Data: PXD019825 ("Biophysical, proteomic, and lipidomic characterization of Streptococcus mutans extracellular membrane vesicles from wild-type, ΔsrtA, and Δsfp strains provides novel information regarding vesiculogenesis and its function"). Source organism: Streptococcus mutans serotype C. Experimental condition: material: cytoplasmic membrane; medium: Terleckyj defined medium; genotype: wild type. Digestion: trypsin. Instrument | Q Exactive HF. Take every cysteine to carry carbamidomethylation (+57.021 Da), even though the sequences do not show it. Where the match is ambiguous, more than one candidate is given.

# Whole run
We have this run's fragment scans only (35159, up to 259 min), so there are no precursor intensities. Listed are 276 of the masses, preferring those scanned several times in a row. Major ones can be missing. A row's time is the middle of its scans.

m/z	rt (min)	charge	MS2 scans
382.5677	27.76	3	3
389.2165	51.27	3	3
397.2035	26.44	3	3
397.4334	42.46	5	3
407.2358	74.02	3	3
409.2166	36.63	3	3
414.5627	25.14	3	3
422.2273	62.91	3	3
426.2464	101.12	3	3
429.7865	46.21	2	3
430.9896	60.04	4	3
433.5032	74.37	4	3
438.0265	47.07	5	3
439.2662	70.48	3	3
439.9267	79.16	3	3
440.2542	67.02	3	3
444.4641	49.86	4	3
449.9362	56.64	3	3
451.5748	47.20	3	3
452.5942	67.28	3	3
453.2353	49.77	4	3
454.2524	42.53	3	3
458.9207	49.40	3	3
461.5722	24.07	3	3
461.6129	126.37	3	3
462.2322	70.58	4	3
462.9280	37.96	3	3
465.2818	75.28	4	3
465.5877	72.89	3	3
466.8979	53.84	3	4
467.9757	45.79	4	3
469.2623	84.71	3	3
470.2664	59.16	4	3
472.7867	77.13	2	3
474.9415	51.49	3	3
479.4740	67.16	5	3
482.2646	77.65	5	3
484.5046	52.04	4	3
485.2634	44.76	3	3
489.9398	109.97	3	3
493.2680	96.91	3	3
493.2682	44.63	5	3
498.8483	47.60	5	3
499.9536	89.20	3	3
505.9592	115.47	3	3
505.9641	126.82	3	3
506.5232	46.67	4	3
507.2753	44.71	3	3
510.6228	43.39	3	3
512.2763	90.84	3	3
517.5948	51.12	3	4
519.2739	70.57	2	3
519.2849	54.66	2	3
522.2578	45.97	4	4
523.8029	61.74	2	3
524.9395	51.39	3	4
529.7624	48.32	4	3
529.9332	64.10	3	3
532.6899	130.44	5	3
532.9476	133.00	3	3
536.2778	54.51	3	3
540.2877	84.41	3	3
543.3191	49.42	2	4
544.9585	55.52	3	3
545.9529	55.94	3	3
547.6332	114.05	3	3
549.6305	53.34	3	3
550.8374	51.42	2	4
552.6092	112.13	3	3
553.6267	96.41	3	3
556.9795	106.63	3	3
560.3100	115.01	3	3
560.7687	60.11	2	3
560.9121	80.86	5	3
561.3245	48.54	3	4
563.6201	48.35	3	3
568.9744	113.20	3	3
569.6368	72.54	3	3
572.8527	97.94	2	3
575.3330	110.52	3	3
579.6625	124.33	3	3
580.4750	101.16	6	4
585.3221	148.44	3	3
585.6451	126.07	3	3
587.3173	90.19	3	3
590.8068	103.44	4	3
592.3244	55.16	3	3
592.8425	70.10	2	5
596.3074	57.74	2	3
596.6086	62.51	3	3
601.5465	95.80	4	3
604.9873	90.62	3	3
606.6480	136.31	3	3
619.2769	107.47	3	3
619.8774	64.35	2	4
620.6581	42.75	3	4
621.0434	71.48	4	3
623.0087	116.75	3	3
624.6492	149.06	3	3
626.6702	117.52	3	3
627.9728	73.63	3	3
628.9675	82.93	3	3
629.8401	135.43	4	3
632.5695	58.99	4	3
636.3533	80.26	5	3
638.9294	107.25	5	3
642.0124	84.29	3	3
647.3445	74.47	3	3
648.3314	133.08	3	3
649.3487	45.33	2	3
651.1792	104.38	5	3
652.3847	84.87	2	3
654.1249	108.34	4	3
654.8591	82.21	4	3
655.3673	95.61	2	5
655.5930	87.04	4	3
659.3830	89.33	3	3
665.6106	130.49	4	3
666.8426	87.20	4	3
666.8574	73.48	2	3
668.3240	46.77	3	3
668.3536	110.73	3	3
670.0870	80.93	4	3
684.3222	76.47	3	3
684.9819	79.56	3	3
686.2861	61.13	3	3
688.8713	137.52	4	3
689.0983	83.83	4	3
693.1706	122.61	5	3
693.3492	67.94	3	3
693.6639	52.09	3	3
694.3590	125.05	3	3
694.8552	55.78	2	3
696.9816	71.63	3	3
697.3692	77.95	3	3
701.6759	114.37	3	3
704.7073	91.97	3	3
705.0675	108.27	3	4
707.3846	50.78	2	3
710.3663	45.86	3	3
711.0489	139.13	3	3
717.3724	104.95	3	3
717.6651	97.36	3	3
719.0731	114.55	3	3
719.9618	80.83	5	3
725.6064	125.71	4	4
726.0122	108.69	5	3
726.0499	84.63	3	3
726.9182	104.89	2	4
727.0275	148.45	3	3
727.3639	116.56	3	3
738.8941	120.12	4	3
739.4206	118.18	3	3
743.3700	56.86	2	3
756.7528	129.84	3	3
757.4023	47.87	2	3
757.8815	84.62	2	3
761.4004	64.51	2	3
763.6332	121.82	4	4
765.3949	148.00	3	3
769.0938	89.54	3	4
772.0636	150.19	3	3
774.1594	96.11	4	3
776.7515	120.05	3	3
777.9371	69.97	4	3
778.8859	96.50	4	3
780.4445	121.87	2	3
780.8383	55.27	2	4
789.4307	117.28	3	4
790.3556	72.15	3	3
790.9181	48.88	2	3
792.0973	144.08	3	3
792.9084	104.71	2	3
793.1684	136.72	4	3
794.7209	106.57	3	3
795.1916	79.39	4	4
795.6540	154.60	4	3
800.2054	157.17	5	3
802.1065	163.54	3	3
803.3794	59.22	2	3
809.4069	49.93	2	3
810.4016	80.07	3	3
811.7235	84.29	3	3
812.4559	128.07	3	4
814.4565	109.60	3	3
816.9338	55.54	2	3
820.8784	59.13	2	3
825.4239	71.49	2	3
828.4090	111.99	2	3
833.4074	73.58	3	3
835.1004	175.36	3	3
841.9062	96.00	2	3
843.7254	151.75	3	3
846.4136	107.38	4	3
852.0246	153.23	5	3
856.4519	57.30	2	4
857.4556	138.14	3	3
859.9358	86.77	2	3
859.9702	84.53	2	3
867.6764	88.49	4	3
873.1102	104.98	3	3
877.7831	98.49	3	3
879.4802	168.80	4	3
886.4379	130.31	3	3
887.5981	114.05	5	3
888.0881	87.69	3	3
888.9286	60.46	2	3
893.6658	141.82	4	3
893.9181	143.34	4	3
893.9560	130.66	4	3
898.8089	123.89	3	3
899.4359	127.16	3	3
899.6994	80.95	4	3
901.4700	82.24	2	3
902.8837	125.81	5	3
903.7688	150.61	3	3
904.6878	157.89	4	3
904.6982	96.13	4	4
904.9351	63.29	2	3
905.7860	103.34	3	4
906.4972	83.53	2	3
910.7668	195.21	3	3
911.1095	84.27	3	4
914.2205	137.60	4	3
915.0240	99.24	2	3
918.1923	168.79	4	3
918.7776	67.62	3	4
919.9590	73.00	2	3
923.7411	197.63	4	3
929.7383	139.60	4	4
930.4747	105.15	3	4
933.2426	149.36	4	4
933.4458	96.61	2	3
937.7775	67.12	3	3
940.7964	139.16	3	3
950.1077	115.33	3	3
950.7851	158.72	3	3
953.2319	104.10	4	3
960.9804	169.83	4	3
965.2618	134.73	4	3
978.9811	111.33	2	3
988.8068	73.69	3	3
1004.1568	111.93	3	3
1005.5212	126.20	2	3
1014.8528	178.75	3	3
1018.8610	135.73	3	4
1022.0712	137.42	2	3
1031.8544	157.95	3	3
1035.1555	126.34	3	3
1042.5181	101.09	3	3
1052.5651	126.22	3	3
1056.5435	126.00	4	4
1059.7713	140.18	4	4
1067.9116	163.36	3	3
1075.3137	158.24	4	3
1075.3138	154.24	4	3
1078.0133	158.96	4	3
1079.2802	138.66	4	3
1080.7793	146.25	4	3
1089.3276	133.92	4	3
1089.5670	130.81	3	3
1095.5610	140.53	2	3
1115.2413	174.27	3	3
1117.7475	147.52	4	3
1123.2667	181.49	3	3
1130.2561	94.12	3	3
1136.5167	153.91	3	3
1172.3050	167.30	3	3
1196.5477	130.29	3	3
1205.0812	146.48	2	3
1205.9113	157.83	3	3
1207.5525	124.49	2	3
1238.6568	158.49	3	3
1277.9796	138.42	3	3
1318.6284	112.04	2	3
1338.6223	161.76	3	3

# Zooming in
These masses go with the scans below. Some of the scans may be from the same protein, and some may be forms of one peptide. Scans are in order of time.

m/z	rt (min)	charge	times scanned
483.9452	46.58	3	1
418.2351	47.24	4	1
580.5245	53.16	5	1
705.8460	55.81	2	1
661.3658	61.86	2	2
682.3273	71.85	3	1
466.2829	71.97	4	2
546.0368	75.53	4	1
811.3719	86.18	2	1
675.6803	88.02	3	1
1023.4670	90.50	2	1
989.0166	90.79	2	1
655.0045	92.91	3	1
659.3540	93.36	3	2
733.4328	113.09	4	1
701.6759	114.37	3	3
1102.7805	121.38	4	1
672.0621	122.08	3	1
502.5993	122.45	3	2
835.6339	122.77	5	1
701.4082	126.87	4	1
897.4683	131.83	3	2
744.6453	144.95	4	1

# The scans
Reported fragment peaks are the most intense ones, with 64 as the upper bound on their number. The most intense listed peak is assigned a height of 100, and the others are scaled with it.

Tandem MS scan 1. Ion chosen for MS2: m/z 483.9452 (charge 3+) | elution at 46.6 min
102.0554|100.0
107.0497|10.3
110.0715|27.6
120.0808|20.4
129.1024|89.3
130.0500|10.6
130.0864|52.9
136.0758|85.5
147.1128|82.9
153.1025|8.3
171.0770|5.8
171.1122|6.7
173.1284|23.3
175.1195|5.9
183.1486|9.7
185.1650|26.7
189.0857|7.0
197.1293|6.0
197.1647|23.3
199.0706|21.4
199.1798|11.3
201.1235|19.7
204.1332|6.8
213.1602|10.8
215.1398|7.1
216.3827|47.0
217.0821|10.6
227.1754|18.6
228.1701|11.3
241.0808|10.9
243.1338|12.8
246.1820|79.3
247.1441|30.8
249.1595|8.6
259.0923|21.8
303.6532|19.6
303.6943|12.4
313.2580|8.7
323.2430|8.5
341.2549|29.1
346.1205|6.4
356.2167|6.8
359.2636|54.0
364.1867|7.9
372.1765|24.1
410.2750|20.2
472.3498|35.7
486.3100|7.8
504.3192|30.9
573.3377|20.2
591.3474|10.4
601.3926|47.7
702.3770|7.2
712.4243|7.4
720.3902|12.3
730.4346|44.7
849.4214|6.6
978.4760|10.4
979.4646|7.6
Annotation: 102.0554 is imm E; 129.1024 is y1-H2O; 130.0864 is y1-NH3; 136.0758 is imm Y; 147.1128 is y1; 185.1650 is internal VL-CO; 189.0857 is internal SE-CO; 199.0706 is internal SE-H2O; 199.1798 is internal II-CO; 213.1602 is internal VL; 215.1398 is internal EI-CO; 217.0821 is internal SE; 227.1754 is internal II; 228.1701 is b2; 241.0808 is internal EE-H2O; 243.1338 is internal EI; 246.1820 is y2; 259.0923 is internal EE; 313.2580 is a3; 323.2430 is b3-H2O; 341.2549 is b3; 356.2167 is internal EII; 359.2636 is y3; 364.1867 is internal LYS; 372.1765 is internal EEI; 472.3498 is y4; 486.3100 is b4-H2O; 504.3192 is b4; 573.3377 is b5-H2O; 591.3474 is b5; 601.3926 is y5; 702.3770 is b6-H2O; 712.4243 is y6-H2O; 720.3902 is b6; 730.4346 is y6; 978.4760 is b8
Proposed peptides: {"KVLYSEEEIIVK": "99%"}

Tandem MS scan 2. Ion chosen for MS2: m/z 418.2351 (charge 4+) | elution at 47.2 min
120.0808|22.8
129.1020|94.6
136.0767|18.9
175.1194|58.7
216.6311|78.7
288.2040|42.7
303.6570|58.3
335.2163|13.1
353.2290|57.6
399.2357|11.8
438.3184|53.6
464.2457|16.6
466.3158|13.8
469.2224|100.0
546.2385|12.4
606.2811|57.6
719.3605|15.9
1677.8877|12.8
Annotation: 136.0767 is imm Y; 175.1194 is y1; 335.2163 is b3-H2O; 353.2290 is b3; 438.3184 is a4; 466.3158 is b4; 469.2224 is y3; 606.2811 is y4; 719.3605 is y5
Proposed peptides: {"RPVIKEDILHYMR": "99%"}

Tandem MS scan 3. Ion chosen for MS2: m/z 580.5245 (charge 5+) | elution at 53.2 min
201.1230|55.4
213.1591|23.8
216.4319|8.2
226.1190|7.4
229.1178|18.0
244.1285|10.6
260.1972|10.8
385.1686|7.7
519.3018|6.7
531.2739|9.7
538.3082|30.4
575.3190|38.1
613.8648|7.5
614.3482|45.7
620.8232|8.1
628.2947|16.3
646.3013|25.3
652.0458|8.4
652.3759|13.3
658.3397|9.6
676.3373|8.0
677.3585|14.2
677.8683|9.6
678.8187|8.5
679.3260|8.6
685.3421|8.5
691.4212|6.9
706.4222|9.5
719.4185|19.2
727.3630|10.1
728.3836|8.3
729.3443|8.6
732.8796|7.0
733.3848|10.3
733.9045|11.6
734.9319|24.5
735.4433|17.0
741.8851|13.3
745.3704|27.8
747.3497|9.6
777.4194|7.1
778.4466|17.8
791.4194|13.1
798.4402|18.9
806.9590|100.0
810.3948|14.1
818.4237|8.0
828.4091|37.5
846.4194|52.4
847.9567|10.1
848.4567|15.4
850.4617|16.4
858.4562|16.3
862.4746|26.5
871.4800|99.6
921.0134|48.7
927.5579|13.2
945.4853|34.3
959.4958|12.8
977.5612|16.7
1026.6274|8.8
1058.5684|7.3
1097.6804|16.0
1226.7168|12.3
Annotation: none made
Proposed peptides: unidentified

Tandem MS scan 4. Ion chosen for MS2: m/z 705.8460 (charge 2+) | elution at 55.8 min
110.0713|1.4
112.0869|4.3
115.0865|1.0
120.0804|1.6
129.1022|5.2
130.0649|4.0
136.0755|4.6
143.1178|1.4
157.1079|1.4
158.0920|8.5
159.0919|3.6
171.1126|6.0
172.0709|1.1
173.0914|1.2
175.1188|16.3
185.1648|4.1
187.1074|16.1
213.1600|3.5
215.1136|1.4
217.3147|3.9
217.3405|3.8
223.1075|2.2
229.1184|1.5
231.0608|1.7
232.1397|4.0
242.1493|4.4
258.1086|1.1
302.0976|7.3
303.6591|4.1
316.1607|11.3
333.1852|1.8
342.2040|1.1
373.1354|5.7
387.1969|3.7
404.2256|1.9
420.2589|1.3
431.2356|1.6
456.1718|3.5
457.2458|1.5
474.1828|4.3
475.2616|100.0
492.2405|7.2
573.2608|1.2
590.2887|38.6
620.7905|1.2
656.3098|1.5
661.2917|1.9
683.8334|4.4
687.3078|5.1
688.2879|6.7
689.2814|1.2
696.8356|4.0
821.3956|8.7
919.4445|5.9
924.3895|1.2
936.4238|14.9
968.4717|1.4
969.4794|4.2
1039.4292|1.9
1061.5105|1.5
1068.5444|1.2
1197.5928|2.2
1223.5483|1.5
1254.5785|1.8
Annotation: none made
Proposed peptides: no confident match

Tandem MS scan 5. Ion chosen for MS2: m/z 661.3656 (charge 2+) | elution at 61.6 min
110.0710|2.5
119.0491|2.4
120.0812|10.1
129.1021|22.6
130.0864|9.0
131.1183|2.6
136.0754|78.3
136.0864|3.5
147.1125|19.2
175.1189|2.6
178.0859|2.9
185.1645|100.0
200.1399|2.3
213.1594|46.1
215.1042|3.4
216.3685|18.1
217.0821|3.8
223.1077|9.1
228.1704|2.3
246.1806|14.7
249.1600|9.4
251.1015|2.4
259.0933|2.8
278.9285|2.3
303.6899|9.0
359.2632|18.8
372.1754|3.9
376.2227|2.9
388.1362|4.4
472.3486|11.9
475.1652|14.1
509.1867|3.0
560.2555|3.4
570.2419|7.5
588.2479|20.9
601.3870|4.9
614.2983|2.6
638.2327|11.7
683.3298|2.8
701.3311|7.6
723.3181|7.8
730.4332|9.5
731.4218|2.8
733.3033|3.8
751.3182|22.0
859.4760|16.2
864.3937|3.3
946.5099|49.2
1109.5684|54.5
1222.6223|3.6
Against scan 1, this peptide measures about 128.10 Da lighter. Recurring here: that scan's y1, y2, y3, y4, y5 and y6. Shifted by that mass: that scan's b3 to 213.1594 (b2 here), b4 to 376.2227 (b3 here).
Annotation: 129.1021 is y1-H2O; 130.0864 is y1-NH3; 136.0754 is imm Y; 147.1125 is y1; 185.1645 is a2; 213.1594 is b2; 217.0821 is internal SE; 223.1077 is internal YS-CO; 228.1704 is y2-H2O; 246.1806 is y2; 251.1015 is internal YS; 259.0933 is internal EE; 359.2632 is y3; 372.1754 is internal EEI; 376.2227 is b3; 388.1362 is internal EEE; 472.3486 is y4; 475.1652 is internal SEEE; 509.1867 is internal YSEE; 601.3870 is y5; 730.4332 is y6; 859.4760 is y7; 946.5099 is y8; 1109.5684 is y9
Proposed peptides: {"VLYSEEEIIVK": "99%"}

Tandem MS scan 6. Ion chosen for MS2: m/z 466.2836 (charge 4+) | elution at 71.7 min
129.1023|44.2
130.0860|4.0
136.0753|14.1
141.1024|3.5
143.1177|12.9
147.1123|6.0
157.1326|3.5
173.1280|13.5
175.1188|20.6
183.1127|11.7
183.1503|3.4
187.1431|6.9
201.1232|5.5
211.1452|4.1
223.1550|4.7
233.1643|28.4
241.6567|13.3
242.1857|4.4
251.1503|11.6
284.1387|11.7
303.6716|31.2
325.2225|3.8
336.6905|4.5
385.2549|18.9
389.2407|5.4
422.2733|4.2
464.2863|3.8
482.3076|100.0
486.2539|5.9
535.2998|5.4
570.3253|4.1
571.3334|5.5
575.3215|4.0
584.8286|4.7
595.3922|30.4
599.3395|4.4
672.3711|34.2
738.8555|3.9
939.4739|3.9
Annotation: 175.1188 is y1; 183.1503 is internal IP-CO; 211.1452 is internal IP; 241.6567 is y4^2+; 242.1857 is b2; 385.2549 is y3; 482.3076 is y4; 486.2539 is b4; 535.2998 is b9^2+; 584.8286 is b10^2+; 595.3922 is y5; 599.3395 is b5
Proposed peptides: {"LKEDIKDINVVIPPLR": "99%"}

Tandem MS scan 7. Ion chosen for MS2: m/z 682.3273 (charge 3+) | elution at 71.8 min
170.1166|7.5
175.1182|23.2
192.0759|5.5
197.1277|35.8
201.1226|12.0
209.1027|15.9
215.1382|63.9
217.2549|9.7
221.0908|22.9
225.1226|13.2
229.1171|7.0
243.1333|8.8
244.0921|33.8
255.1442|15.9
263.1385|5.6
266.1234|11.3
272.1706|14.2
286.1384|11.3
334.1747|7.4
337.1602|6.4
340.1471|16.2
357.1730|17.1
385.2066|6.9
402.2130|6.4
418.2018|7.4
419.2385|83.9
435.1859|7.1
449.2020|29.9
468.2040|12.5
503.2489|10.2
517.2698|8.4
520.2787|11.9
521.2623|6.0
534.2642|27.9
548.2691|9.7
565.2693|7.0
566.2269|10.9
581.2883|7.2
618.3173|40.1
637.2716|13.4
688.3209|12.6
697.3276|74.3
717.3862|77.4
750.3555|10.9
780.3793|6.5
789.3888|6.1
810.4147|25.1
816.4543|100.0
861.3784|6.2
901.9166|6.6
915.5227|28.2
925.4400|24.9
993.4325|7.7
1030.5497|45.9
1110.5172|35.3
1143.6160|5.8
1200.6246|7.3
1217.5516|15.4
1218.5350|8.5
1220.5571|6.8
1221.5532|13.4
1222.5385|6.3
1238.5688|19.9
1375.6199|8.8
Annotation: 175.1182 is y1; 201.1226 is internal ID-CO; 209.1027 is internal AH; 215.1382 is a2; 225.1226 is b2-H2O; 229.1171 is internal ID; 243.1333 is b2; 244.0921 is internal DQ; 255.1442 is y2-NH3; 266.1234 is internal HQ; 272.1706 is y2; 337.1602 is internal AHQ; 340.1471 is b3-H2O; 357.1730 is internal IDQ; 402.2130 is y3-NH3; 419.2385 is y3; 468.2040 is b4-H2O; 534.2642 is y4; 581.2883 is b5-H2O; 688.3209 is y11^2+; 697.3276 is y5; 780.3793 is y13^2+; 789.3888 is b7-H2O; 810.4147 is y6; 901.9166 is y15^2+; 925.4400 is y7; 1110.5172 is y9; 1217.5516 is b11-H2O; 1218.5350 is b11-NH3; 1220.5571 is y10-H2O; 1221.5532 is y10-NH3; 1238.5688 is y10
Proposed peptides: {"EIDQLAHQGQDIYDFPR": "99%"}

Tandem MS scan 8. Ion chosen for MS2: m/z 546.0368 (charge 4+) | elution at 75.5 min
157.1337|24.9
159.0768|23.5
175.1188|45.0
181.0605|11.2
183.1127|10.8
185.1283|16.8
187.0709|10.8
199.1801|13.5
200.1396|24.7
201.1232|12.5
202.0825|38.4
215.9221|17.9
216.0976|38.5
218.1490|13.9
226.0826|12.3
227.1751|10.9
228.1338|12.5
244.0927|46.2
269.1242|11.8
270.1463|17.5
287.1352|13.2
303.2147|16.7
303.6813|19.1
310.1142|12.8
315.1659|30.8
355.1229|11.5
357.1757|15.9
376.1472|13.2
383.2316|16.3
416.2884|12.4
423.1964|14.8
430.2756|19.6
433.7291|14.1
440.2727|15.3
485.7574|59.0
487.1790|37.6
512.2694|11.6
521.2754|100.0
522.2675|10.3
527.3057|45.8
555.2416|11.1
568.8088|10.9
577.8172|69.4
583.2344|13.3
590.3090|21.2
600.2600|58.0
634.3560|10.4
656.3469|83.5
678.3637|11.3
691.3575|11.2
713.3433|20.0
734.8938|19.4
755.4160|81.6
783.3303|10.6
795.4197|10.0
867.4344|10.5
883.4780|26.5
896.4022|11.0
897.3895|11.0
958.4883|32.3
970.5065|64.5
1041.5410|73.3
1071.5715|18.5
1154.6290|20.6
Annotation: 157.1337 is internal IA-CO; 159.0768 is internal AS; 175.1188 is y1; 183.1127 is internal LS-H2O; 185.1283 is internal IA; 199.1801 is internal LL-CO; 200.1396 is internal NI-CO; 201.1232 is internal LS; 202.0825 is internal SN; 216.0976 is a2; 226.0826 is b2-H2O; 227.1751 is internal LL; 228.1338 is internal NI; 244.0927 is b2; 269.1242 is internal ASQ-H2O; 287.1352 is internal ASQ; 303.2147 is y2; 315.1659 is internal LSN; 357.1757 is internal DQL; 433.7291 is y7-NH3^2+; 440.2727 is y3; 485.7574 is y8^2+; 487.1790 is b4; 512.2694 is y9-H2O^2+; 521.2754 is y9^2+; 527.3057 is y4; 568.8088 is y10-H2O^2+; 577.8172 is y10^2+; 583.2344 is b5-NH3; 600.2600 is b5; 634.3560 is y11^2+; 656.3469 is y5; 713.3433 is b6; 734.8938 is y13^2+; 755.4160 is y6; 883.4780 is y7; 896.4022 is b8-H2O; 897.3895 is b8-NH3; 970.5065 is y8; 1041.5410 is y9; 1154.6290 is y10
Proposed peptides: {"NEDQLLSNIIASQVESHKR": "99%"}

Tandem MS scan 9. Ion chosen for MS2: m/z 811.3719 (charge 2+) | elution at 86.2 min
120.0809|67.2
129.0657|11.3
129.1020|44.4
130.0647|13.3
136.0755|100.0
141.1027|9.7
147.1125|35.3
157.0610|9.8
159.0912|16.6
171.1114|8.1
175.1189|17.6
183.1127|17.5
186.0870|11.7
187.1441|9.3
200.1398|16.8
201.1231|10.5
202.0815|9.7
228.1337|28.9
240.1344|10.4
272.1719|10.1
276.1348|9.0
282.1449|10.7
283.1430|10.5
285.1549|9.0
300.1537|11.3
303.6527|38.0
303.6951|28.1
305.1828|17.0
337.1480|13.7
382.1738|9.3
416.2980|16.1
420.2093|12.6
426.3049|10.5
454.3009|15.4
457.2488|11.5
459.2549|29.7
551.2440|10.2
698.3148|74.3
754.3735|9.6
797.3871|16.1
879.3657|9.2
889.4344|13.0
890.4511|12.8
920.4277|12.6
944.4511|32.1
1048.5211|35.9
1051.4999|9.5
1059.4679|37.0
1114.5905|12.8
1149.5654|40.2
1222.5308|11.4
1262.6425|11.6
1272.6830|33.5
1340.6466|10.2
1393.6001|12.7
Annotation: 120.0809 is imm F; 129.1020 is y1-H2O; 136.0755 is imm Y; 147.1125 is y1; 200.1398 is a2; 201.1231 is y2-NH3; 228.1337 is b2; 285.1549 is b3; 305.1828 is y3; 382.1738 is b4-NH3; 420.2093 is y4; 551.2440 is y5; 698.3148 is y6; 797.3871 is y7; 944.4511 is y8; 1059.4679 is y9; 1222.5308 is y10; 1393.6001 is y12
Proposed peptides: {"LNGNYDFVFMDSAK with an M+1 precursor": "99%"}

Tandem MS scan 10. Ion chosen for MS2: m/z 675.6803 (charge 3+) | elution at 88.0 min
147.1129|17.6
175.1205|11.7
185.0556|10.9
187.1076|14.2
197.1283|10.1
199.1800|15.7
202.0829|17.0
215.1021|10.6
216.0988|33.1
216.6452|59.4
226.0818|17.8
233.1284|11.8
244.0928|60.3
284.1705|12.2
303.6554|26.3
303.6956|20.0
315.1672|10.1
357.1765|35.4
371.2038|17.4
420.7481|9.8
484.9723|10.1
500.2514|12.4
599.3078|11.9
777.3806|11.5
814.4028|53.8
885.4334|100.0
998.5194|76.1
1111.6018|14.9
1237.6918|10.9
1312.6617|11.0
Compared with scan 8, this peptide measures about 156.10 Da lighter. Recurring here: that scan's b2. Shifted by that mass: scan 8's y2 to 147.1129 (y1 here), y3 to 284.1705 (y2 here), y4 to 371.2038 (y3 here), y5 to 500.2514 (y4 here), y6 to 599.3078 (y5 here).
Annotation: 147.1129 is y1; 202.0829 is internal SN; 216.0988 is a2; 226.0818 is b2-H2O; 244.0928 is b2; 284.1705 is y2; 315.1672 is internal LSN; 357.1765 is internal DQL; 371.2038 is y3; 500.2514 is y4; 599.3078 is y5; 814.4028 is y7; 885.4334 is y8; 998.5194 is y9; 1111.6018 is y10; 1312.6617 is y12
Proposed peptides: {"NEDQLLSNIIASQVESHK": "99%"}

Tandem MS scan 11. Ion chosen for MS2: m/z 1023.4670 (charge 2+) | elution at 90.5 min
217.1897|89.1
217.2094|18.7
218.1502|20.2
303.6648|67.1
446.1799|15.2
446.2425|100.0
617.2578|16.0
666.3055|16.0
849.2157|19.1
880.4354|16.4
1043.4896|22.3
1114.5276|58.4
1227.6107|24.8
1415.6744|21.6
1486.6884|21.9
Annotation: 880.4354 is y8; 1043.4896 is y9; 1114.5276 is y10; 1227.6107 is y11; 1415.6744 is y13; 1486.6884 is y14
Proposed peptides: {"LCGDNAGMIAYAAAVEYEK": "90%"}

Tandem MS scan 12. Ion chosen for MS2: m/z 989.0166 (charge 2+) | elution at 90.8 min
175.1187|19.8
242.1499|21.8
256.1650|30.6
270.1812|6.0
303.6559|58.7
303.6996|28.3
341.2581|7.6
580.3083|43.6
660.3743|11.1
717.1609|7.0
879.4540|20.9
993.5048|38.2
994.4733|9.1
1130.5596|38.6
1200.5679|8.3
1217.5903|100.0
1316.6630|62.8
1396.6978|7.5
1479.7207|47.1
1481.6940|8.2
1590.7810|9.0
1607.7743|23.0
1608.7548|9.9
Annotation: none made
Proposed peptides: not identified
Seems to contain ions of: VGVLQYVSHNALDEIYR (2+, m/z 988.52): 175.1187 is y1; 256.1650 is b3; 580.3083 is y4; 660.3743 is b6; 879.4540 is y7; 993.5048 is y8; 1130.5596 is y9; 1217.5903 is y10; 1316.6630 is y11; 1479.7207 is y12; 1607.7743 is y13

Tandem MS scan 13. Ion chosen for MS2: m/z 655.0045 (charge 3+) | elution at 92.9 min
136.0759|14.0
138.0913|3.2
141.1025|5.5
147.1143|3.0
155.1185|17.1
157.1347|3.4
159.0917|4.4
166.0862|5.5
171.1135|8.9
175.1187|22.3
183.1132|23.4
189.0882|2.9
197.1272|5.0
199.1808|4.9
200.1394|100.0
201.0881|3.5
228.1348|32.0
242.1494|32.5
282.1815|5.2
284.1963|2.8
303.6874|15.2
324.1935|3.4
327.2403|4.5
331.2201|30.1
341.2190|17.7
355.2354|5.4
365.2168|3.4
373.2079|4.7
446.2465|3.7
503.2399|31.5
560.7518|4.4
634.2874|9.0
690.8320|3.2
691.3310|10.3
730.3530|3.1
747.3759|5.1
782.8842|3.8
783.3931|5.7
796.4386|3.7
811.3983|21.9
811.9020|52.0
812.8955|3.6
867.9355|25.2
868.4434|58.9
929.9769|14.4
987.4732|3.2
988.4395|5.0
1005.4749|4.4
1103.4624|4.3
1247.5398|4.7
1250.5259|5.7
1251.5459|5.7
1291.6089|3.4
Annotation: none made
Proposed peptides: unassigned

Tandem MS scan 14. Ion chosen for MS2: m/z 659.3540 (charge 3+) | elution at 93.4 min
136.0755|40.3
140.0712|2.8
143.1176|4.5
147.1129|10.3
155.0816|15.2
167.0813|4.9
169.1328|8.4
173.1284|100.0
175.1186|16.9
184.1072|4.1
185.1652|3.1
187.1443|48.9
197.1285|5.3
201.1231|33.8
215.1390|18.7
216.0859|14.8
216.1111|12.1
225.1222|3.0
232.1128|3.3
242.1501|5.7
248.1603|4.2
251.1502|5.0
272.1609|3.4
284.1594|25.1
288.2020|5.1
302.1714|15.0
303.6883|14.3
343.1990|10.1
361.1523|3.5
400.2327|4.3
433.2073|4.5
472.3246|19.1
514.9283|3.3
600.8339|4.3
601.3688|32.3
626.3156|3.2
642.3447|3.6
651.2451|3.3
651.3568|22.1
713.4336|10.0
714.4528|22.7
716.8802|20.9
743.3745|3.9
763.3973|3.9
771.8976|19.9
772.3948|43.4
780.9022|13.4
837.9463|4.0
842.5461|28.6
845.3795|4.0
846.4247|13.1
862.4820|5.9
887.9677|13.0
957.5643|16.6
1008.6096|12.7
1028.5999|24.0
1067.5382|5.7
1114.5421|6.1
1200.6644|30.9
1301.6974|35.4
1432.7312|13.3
Annotation: 173.1284 is a2; 175.1186 is y1; 187.1443 is internal IT-CO; 197.1285 is internal IT-H2O; 201.1231 is b2; 215.1390 is internal IT; 242.1501 is internal IQ; 284.1594 is b3-H2O; 288.2020 is y2; 302.1714 is b3; 343.1990 is internal TIQ; 361.1523 is internal QMT; 472.3246 is y4; 600.8339 is y11^2+; 601.3688 is y5; 642.3447 is y12-H2O^2+; 651.3568 is y12^2+; 714.4528 is y6; 716.8802 is y13^2+; 743.3745 is b14-H2O^2+; 771.8976 is y14-H2O^2+; 772.3948 is y14-NH3^2+; 780.9022 is y14^2+; 842.5461 is y7; 887.9677 is y16^2+; 957.5643 is y8; 1028.5999 is y9; 1200.6644 is y11; 1301.6974 is y12; 1432.7312 is y13
Proposed peptides: {"SITIQMTGDADKIEALIR with an M+1 precursor": "99%"}

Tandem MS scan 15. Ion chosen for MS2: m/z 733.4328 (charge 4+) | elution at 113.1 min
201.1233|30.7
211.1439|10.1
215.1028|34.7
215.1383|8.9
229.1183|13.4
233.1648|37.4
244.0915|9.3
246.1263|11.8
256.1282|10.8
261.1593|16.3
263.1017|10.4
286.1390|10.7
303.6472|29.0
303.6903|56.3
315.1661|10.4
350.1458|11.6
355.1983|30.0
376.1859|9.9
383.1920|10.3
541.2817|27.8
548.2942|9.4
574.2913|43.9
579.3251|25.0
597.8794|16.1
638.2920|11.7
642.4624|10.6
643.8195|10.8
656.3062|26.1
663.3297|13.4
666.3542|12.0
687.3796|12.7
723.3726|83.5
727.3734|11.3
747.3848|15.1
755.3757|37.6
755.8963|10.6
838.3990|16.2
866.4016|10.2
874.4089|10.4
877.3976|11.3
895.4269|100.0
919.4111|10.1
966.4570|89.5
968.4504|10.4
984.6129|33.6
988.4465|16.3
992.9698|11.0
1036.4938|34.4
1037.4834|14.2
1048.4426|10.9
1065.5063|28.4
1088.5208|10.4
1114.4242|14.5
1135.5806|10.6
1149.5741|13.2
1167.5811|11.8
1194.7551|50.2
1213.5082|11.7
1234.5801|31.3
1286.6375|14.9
Annotation: 233.1648 is a2; 261.1593 is b2; 376.1859 is b3; 597.8794 is y11^2+; 642.4624 is y5; 747.3848 is b14-NH3^2+; 755.8963 is b14^2+; 984.6129 is y9; 1194.7551 is y11
Proposed peptides: {"LFDATLKHPDLTASLLPLGDGLLLIRK": "60%"}

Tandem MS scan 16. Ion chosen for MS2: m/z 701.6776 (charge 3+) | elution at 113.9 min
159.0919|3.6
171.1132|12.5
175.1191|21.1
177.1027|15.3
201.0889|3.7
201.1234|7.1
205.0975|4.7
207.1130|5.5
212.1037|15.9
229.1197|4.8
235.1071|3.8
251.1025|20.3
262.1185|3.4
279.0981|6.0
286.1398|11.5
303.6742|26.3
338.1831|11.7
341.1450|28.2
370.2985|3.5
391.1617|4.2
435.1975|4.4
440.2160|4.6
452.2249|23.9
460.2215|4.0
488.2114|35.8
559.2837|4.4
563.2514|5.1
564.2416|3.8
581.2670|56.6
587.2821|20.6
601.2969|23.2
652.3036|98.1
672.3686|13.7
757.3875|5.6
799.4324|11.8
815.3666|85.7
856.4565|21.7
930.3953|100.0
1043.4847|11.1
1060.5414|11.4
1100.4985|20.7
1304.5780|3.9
Annotation: 171.1132 is internal GL; 175.1191 is y1; 177.1027 is internal GF-CO; 201.0889 is internal AE; 201.1234 is internal LD-CO; 205.0975 is internal GF; 207.1130 is internal YA-CO; 212.1037 is internal PN; 229.1197 is internal LD; 235.1071 is internal YA; 251.1025 is internal DY-CO; 262.1185 is internal GFG; 279.0981 is internal DY; 286.1398 is internal GLD; 338.1831 is y2; 341.1450 is internal PNE; 391.1617 is internal NEF; 435.1975 is y3-NH3; 440.2160 is b4; 452.2249 is y3; 488.2114 is internal PNEF; 559.2837 is a5; 563.2514 is y4-H2O; 564.2416 is y4-NH3; 581.2670 is y4; 587.2821 is b5; 601.2969 is internal PNEFI; 652.3036 is y5; 799.4324 is b7; 815.3666 is y6; 856.4565 is b8; 930.3953 is y7; 1043.4847 is y8; 1060.5414 is b10; 1100.4985 is y9; 1304.5780 is y11
Proposed peptides: {"VPNEFIVGFGLDYAENYR": "99%"}

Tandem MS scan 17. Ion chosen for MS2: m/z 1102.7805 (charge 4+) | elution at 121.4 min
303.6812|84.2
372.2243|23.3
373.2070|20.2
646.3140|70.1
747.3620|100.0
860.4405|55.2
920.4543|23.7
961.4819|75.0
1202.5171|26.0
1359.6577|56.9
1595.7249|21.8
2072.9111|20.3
Annotation: 373.2070 is internal TLTG; 646.3140 is y7; 747.3620 is y8; 860.4405 is y9; 920.4543 is b8; 961.4819 is y10; 1595.7249 is y16
Proposed peptides: {"YITVENLSYQYDAEPVLEGVNYHLDSGEFVTLTGENGAAK with an M+2 precursor": "30%", "YITVENLSYQYDAEPVLEGVN[+0.9840]YHLDSGEFVTLTGENGAAK with an M+1 precursor": "25%"}

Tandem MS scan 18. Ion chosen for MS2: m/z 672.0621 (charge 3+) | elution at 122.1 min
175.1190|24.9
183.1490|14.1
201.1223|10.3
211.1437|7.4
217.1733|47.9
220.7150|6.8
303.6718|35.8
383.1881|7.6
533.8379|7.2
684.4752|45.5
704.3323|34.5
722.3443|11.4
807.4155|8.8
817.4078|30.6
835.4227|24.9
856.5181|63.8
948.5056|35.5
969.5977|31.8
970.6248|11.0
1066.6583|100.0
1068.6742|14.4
Annotation: 175.1190 is y1; 183.1490 is internal LP-CO; 201.1223 is internal SL; 211.1437 is internal LP; 383.1881 is internal PLGD; 533.8379 is y10^2+; 684.4752 is y6; 704.3323 is b7-H2O; 722.3443 is b7; 817.4078 is b8-H2O; 835.4227 is b8; 856.5181 is y8; 948.5056 is b9; 969.5977 is y9; 1066.6583 is y10
Proposed peptides: {"HPDLTASLLPLGDGLLLIR": "90%"}

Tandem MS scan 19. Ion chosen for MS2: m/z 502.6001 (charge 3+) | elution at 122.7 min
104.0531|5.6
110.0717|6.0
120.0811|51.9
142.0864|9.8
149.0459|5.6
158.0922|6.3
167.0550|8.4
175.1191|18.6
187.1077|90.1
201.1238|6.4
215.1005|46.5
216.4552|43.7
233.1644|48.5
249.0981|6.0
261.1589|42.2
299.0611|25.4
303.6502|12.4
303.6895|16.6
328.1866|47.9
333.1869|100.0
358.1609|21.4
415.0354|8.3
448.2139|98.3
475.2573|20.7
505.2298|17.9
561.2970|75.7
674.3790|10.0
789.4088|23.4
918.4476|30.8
Annotation: 120.0811 is imm F; 158.0922 is y1-NH3; 175.1191 is y1; 187.1077 is a2; 215.1005 is b2; 233.1644 is internal IF-CO; 261.1589 is internal IF; 328.1866 is b3; 333.1869 is y3; 358.1609 is internal IED; 448.2139 is y4; 475.2573 is b4; 505.2298 is internal FIED; 561.2970 is y5; 674.3790 is y6; 789.4088 is y7; 918.4476 is y8
Proposed peptides: {"DVIFIEDIIDTGR": "99%"}

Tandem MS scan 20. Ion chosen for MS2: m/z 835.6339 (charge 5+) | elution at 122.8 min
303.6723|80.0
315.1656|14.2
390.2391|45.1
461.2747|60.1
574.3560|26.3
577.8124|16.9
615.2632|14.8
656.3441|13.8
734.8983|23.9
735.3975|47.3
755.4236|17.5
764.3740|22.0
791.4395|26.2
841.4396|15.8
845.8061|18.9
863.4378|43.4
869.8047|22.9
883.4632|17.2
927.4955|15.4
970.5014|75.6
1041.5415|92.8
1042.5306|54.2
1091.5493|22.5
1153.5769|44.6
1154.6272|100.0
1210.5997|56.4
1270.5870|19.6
Compared with scan 8, the neutral mass is about 1993.02 Da heavier. Shared peaks include scan 8's y5, y6, y7, y8, y9, y10, y10^2+ and y13^2+.
Annotation: 315.1656 is internal LSN; 390.2391 is b3; 461.2747 is b4; 574.3560 is b5; 577.8124 is y10^2+; 656.3441 is y5; 734.8983 is y13^2+; 755.4236 is y6; 791.4395 is y14^2+; 845.8061 is y22^3+; 883.4632 is y7; 970.5014 is y8; 1041.5415 is y9; 1154.6272 is y10
Proposed peptides: {"YILAIESSCDETSVAILKNEDQLLSNIIASQVESHKR": "90%"}

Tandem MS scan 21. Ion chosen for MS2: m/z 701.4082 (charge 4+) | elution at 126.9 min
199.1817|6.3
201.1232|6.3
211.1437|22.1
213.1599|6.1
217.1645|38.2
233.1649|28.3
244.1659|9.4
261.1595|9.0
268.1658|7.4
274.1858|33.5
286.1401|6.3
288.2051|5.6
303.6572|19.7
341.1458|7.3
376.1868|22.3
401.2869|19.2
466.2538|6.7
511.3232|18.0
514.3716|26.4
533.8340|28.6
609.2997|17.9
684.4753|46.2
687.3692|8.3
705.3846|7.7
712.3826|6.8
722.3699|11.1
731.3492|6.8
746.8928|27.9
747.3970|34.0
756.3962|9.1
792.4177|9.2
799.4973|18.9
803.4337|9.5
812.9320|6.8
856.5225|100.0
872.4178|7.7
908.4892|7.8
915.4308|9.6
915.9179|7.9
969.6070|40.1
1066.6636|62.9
Compared with scan 18, this peptide measures about 788.44 Da heavier. The peaks in common include that scan's y6, y8, y9, y10 and y10^2+.
Annotation: 201.1232 is internal SL; 211.1437 is internal LP; 233.1649 is a2; 261.1595 is b2; 268.1658 is internal PLG; 286.1401 is internal LGD; 288.2051 is y2; 376.1868 is b3; 401.2869 is y3; 514.3716 is y4; 533.8340 is y10^2+; 684.4753 is y6; 712.3826 is b13^2+; 746.8928 is b14-H2O^2+; 747.3970 is b14-H2O^2+ isotope; 799.4973 is y7; 803.4337 is b15-H2O^2+; 856.5225 is y8; 969.6070 is y9; 1066.6636 is y10
Proposed peptides: {"LFDATLKHPDLTASLLPLGDGLLLIR": "90%"}

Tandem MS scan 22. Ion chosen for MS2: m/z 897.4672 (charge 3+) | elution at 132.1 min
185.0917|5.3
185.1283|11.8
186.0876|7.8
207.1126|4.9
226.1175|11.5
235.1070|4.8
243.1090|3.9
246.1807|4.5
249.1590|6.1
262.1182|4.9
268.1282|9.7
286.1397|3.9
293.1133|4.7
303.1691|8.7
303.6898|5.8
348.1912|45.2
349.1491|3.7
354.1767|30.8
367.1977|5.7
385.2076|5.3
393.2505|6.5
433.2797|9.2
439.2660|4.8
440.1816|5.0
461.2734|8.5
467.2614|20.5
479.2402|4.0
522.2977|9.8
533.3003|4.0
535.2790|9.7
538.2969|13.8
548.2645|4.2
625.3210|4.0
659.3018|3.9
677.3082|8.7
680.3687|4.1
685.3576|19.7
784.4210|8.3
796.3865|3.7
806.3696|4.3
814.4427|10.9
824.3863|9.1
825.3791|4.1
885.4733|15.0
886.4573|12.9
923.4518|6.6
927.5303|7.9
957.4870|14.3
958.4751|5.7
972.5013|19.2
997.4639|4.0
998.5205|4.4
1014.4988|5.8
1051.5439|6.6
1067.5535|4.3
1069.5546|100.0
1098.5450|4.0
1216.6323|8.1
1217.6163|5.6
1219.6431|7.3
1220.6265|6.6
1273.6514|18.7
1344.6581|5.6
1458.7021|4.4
Annotation: 185.0917 is internal PS; 185.1283 is b2; 186.0876 is internal NA; 207.1126 is internal AY-CO; 226.1175 is internal PQ; 235.1070 is internal AY; 243.1090 is internal NAG; 246.1807 is y2; 262.1182 is internal FN; 268.1282 is internal PST-H2O; 286.1397 is internal PST; 293.1133 is internal YE; 348.1912 is b3; 349.1491 is internal SFN; 354.1767 is internal PQQ; 385.2076 is internal PSTV; 393.2505 is y3; 433.2797 is a4; 440.1816 is internal YEF; 461.2734 is b4; 467.2614 is internal LPQQ; 522.2977 is y4; 535.2790 is y9^2+; 538.2969 is internal PQQIA; 677.3082 is internal PSTVYE; 685.3576 is y5; 784.4210 is y6; 814.4427 is b7; 885.4733 is y7; 927.5303 is b8; 972.5013 is y8; 1051.5439 is y9-H2O; 1069.5546 is y9; 1216.6323 is y10; 1273.6514 is y11; 1344.6581 is y12; 1458.7021 is y13
Proposed peptides: {"LAYLPQQIASFNAGFPSTVYEFVK": "99%"}

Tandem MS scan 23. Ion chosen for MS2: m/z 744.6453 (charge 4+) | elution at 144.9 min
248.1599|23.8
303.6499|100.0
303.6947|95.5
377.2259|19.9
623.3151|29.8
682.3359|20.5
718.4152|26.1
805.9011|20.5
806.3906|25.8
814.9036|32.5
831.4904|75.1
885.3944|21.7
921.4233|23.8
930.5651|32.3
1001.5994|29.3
Annotation: 377.2259 is y3; 718.4152 is y6; 805.9011 is b14-H2O^2+; 806.3906 is b14-NH3^2+; 814.9036 is b14^2+; 831.4904 is y7; 930.5651 is y8; 1001.5994 is y9
Proposed peptides: {"QKGEQLRLEDLCASFQAAVLDILMVK": "60%"}

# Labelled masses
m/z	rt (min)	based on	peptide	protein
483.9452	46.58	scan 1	KVLYSEEEIIVK	hpt
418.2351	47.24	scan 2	RPVIKEDILHYMR	trmR
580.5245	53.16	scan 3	unknown	-
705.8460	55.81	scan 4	unknown	-
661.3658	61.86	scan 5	VLYSEEEIIVK	hpt
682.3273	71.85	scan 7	EIDQLAHQGQDIYDFPR	tsaD
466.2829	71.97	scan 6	LKEDIKDINVVIPPLR	tsaD
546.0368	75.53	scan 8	NEDQLLSNIIASQVESHKR	tsaD
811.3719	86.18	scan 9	LNGNYDFVFMDSAK with an M+1 precursor	trmR
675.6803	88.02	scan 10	NEDQLLSNIIASQVESHK	tsaD
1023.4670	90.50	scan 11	LCGDNAGMIAYAAAVEYEK	tsaD
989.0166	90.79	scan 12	unknown	-
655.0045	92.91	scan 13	unknown	-
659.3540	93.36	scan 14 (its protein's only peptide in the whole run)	SITIQMTGDADKIEALIR with an M+1 precursor	ilvN (rests on one peptide)
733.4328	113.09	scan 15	LFDATLKHPDLTASLLPLGDGLLLIRK (uncertain)	trmR, if the peptide is right
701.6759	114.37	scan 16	VPNEFIVGFGLDYAENYR	hpt
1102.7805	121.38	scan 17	YITVENLSYQYDAEPVLEGVNYHLDSGEFVTLTGENGAAK with an M+2 precursor (only a guess)	Zinc transport system ATP-binding protein AdcC (A0AAX1K1V0), if the peptide is right
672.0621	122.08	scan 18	HPDLTASLLPLGDGLLLIR	trmR
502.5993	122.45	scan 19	DVIFIEDIIDTGR	hpt
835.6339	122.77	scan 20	YILAIESSCDETSVAILKNEDQLLSNIIASQVESHKR	tsaD
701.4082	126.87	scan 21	LFDATLKHPDLTASLLPLGDGLLLIR	trmR
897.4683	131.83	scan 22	LAYLPQQIASFNAGFPSTVYEFVK	Zinc transport system ATP-binding protein AdcC (A0AAX1K1V0)
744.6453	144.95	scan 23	QKGEQLRLEDLCASFQAAVLDILMVK (uncertain)	tsaD, if the peptide is right

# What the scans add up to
- Scans 1, 5, 16 and 19: 4 peptides of Hypoxanthine-guanine phosphoribosyltransferase (hpt, Q8DWM8). These scans cover residues 8-19, 94-106 and 148-165 of its 180 residues.
- Scans 2, 9, 18 and 21: 4 peptides of tRNA 5-hydroxyuridine methyltransferase (trmR, A0AAX1K693). These scans cover residues 15-27, 135-148 and 200-225 of its 235 residues. Scan 15 may belong here too.
- Scans 6, 7, 8, 10, 11 and 20: 6 peptides of tRNA N6-adenosine threonylcarbamoyltransferase (tsaD, Q8DVT0). These scans cover residues 5-41, 184-200 and 282-316 of its 336 residues. Scan 23 may belong here too.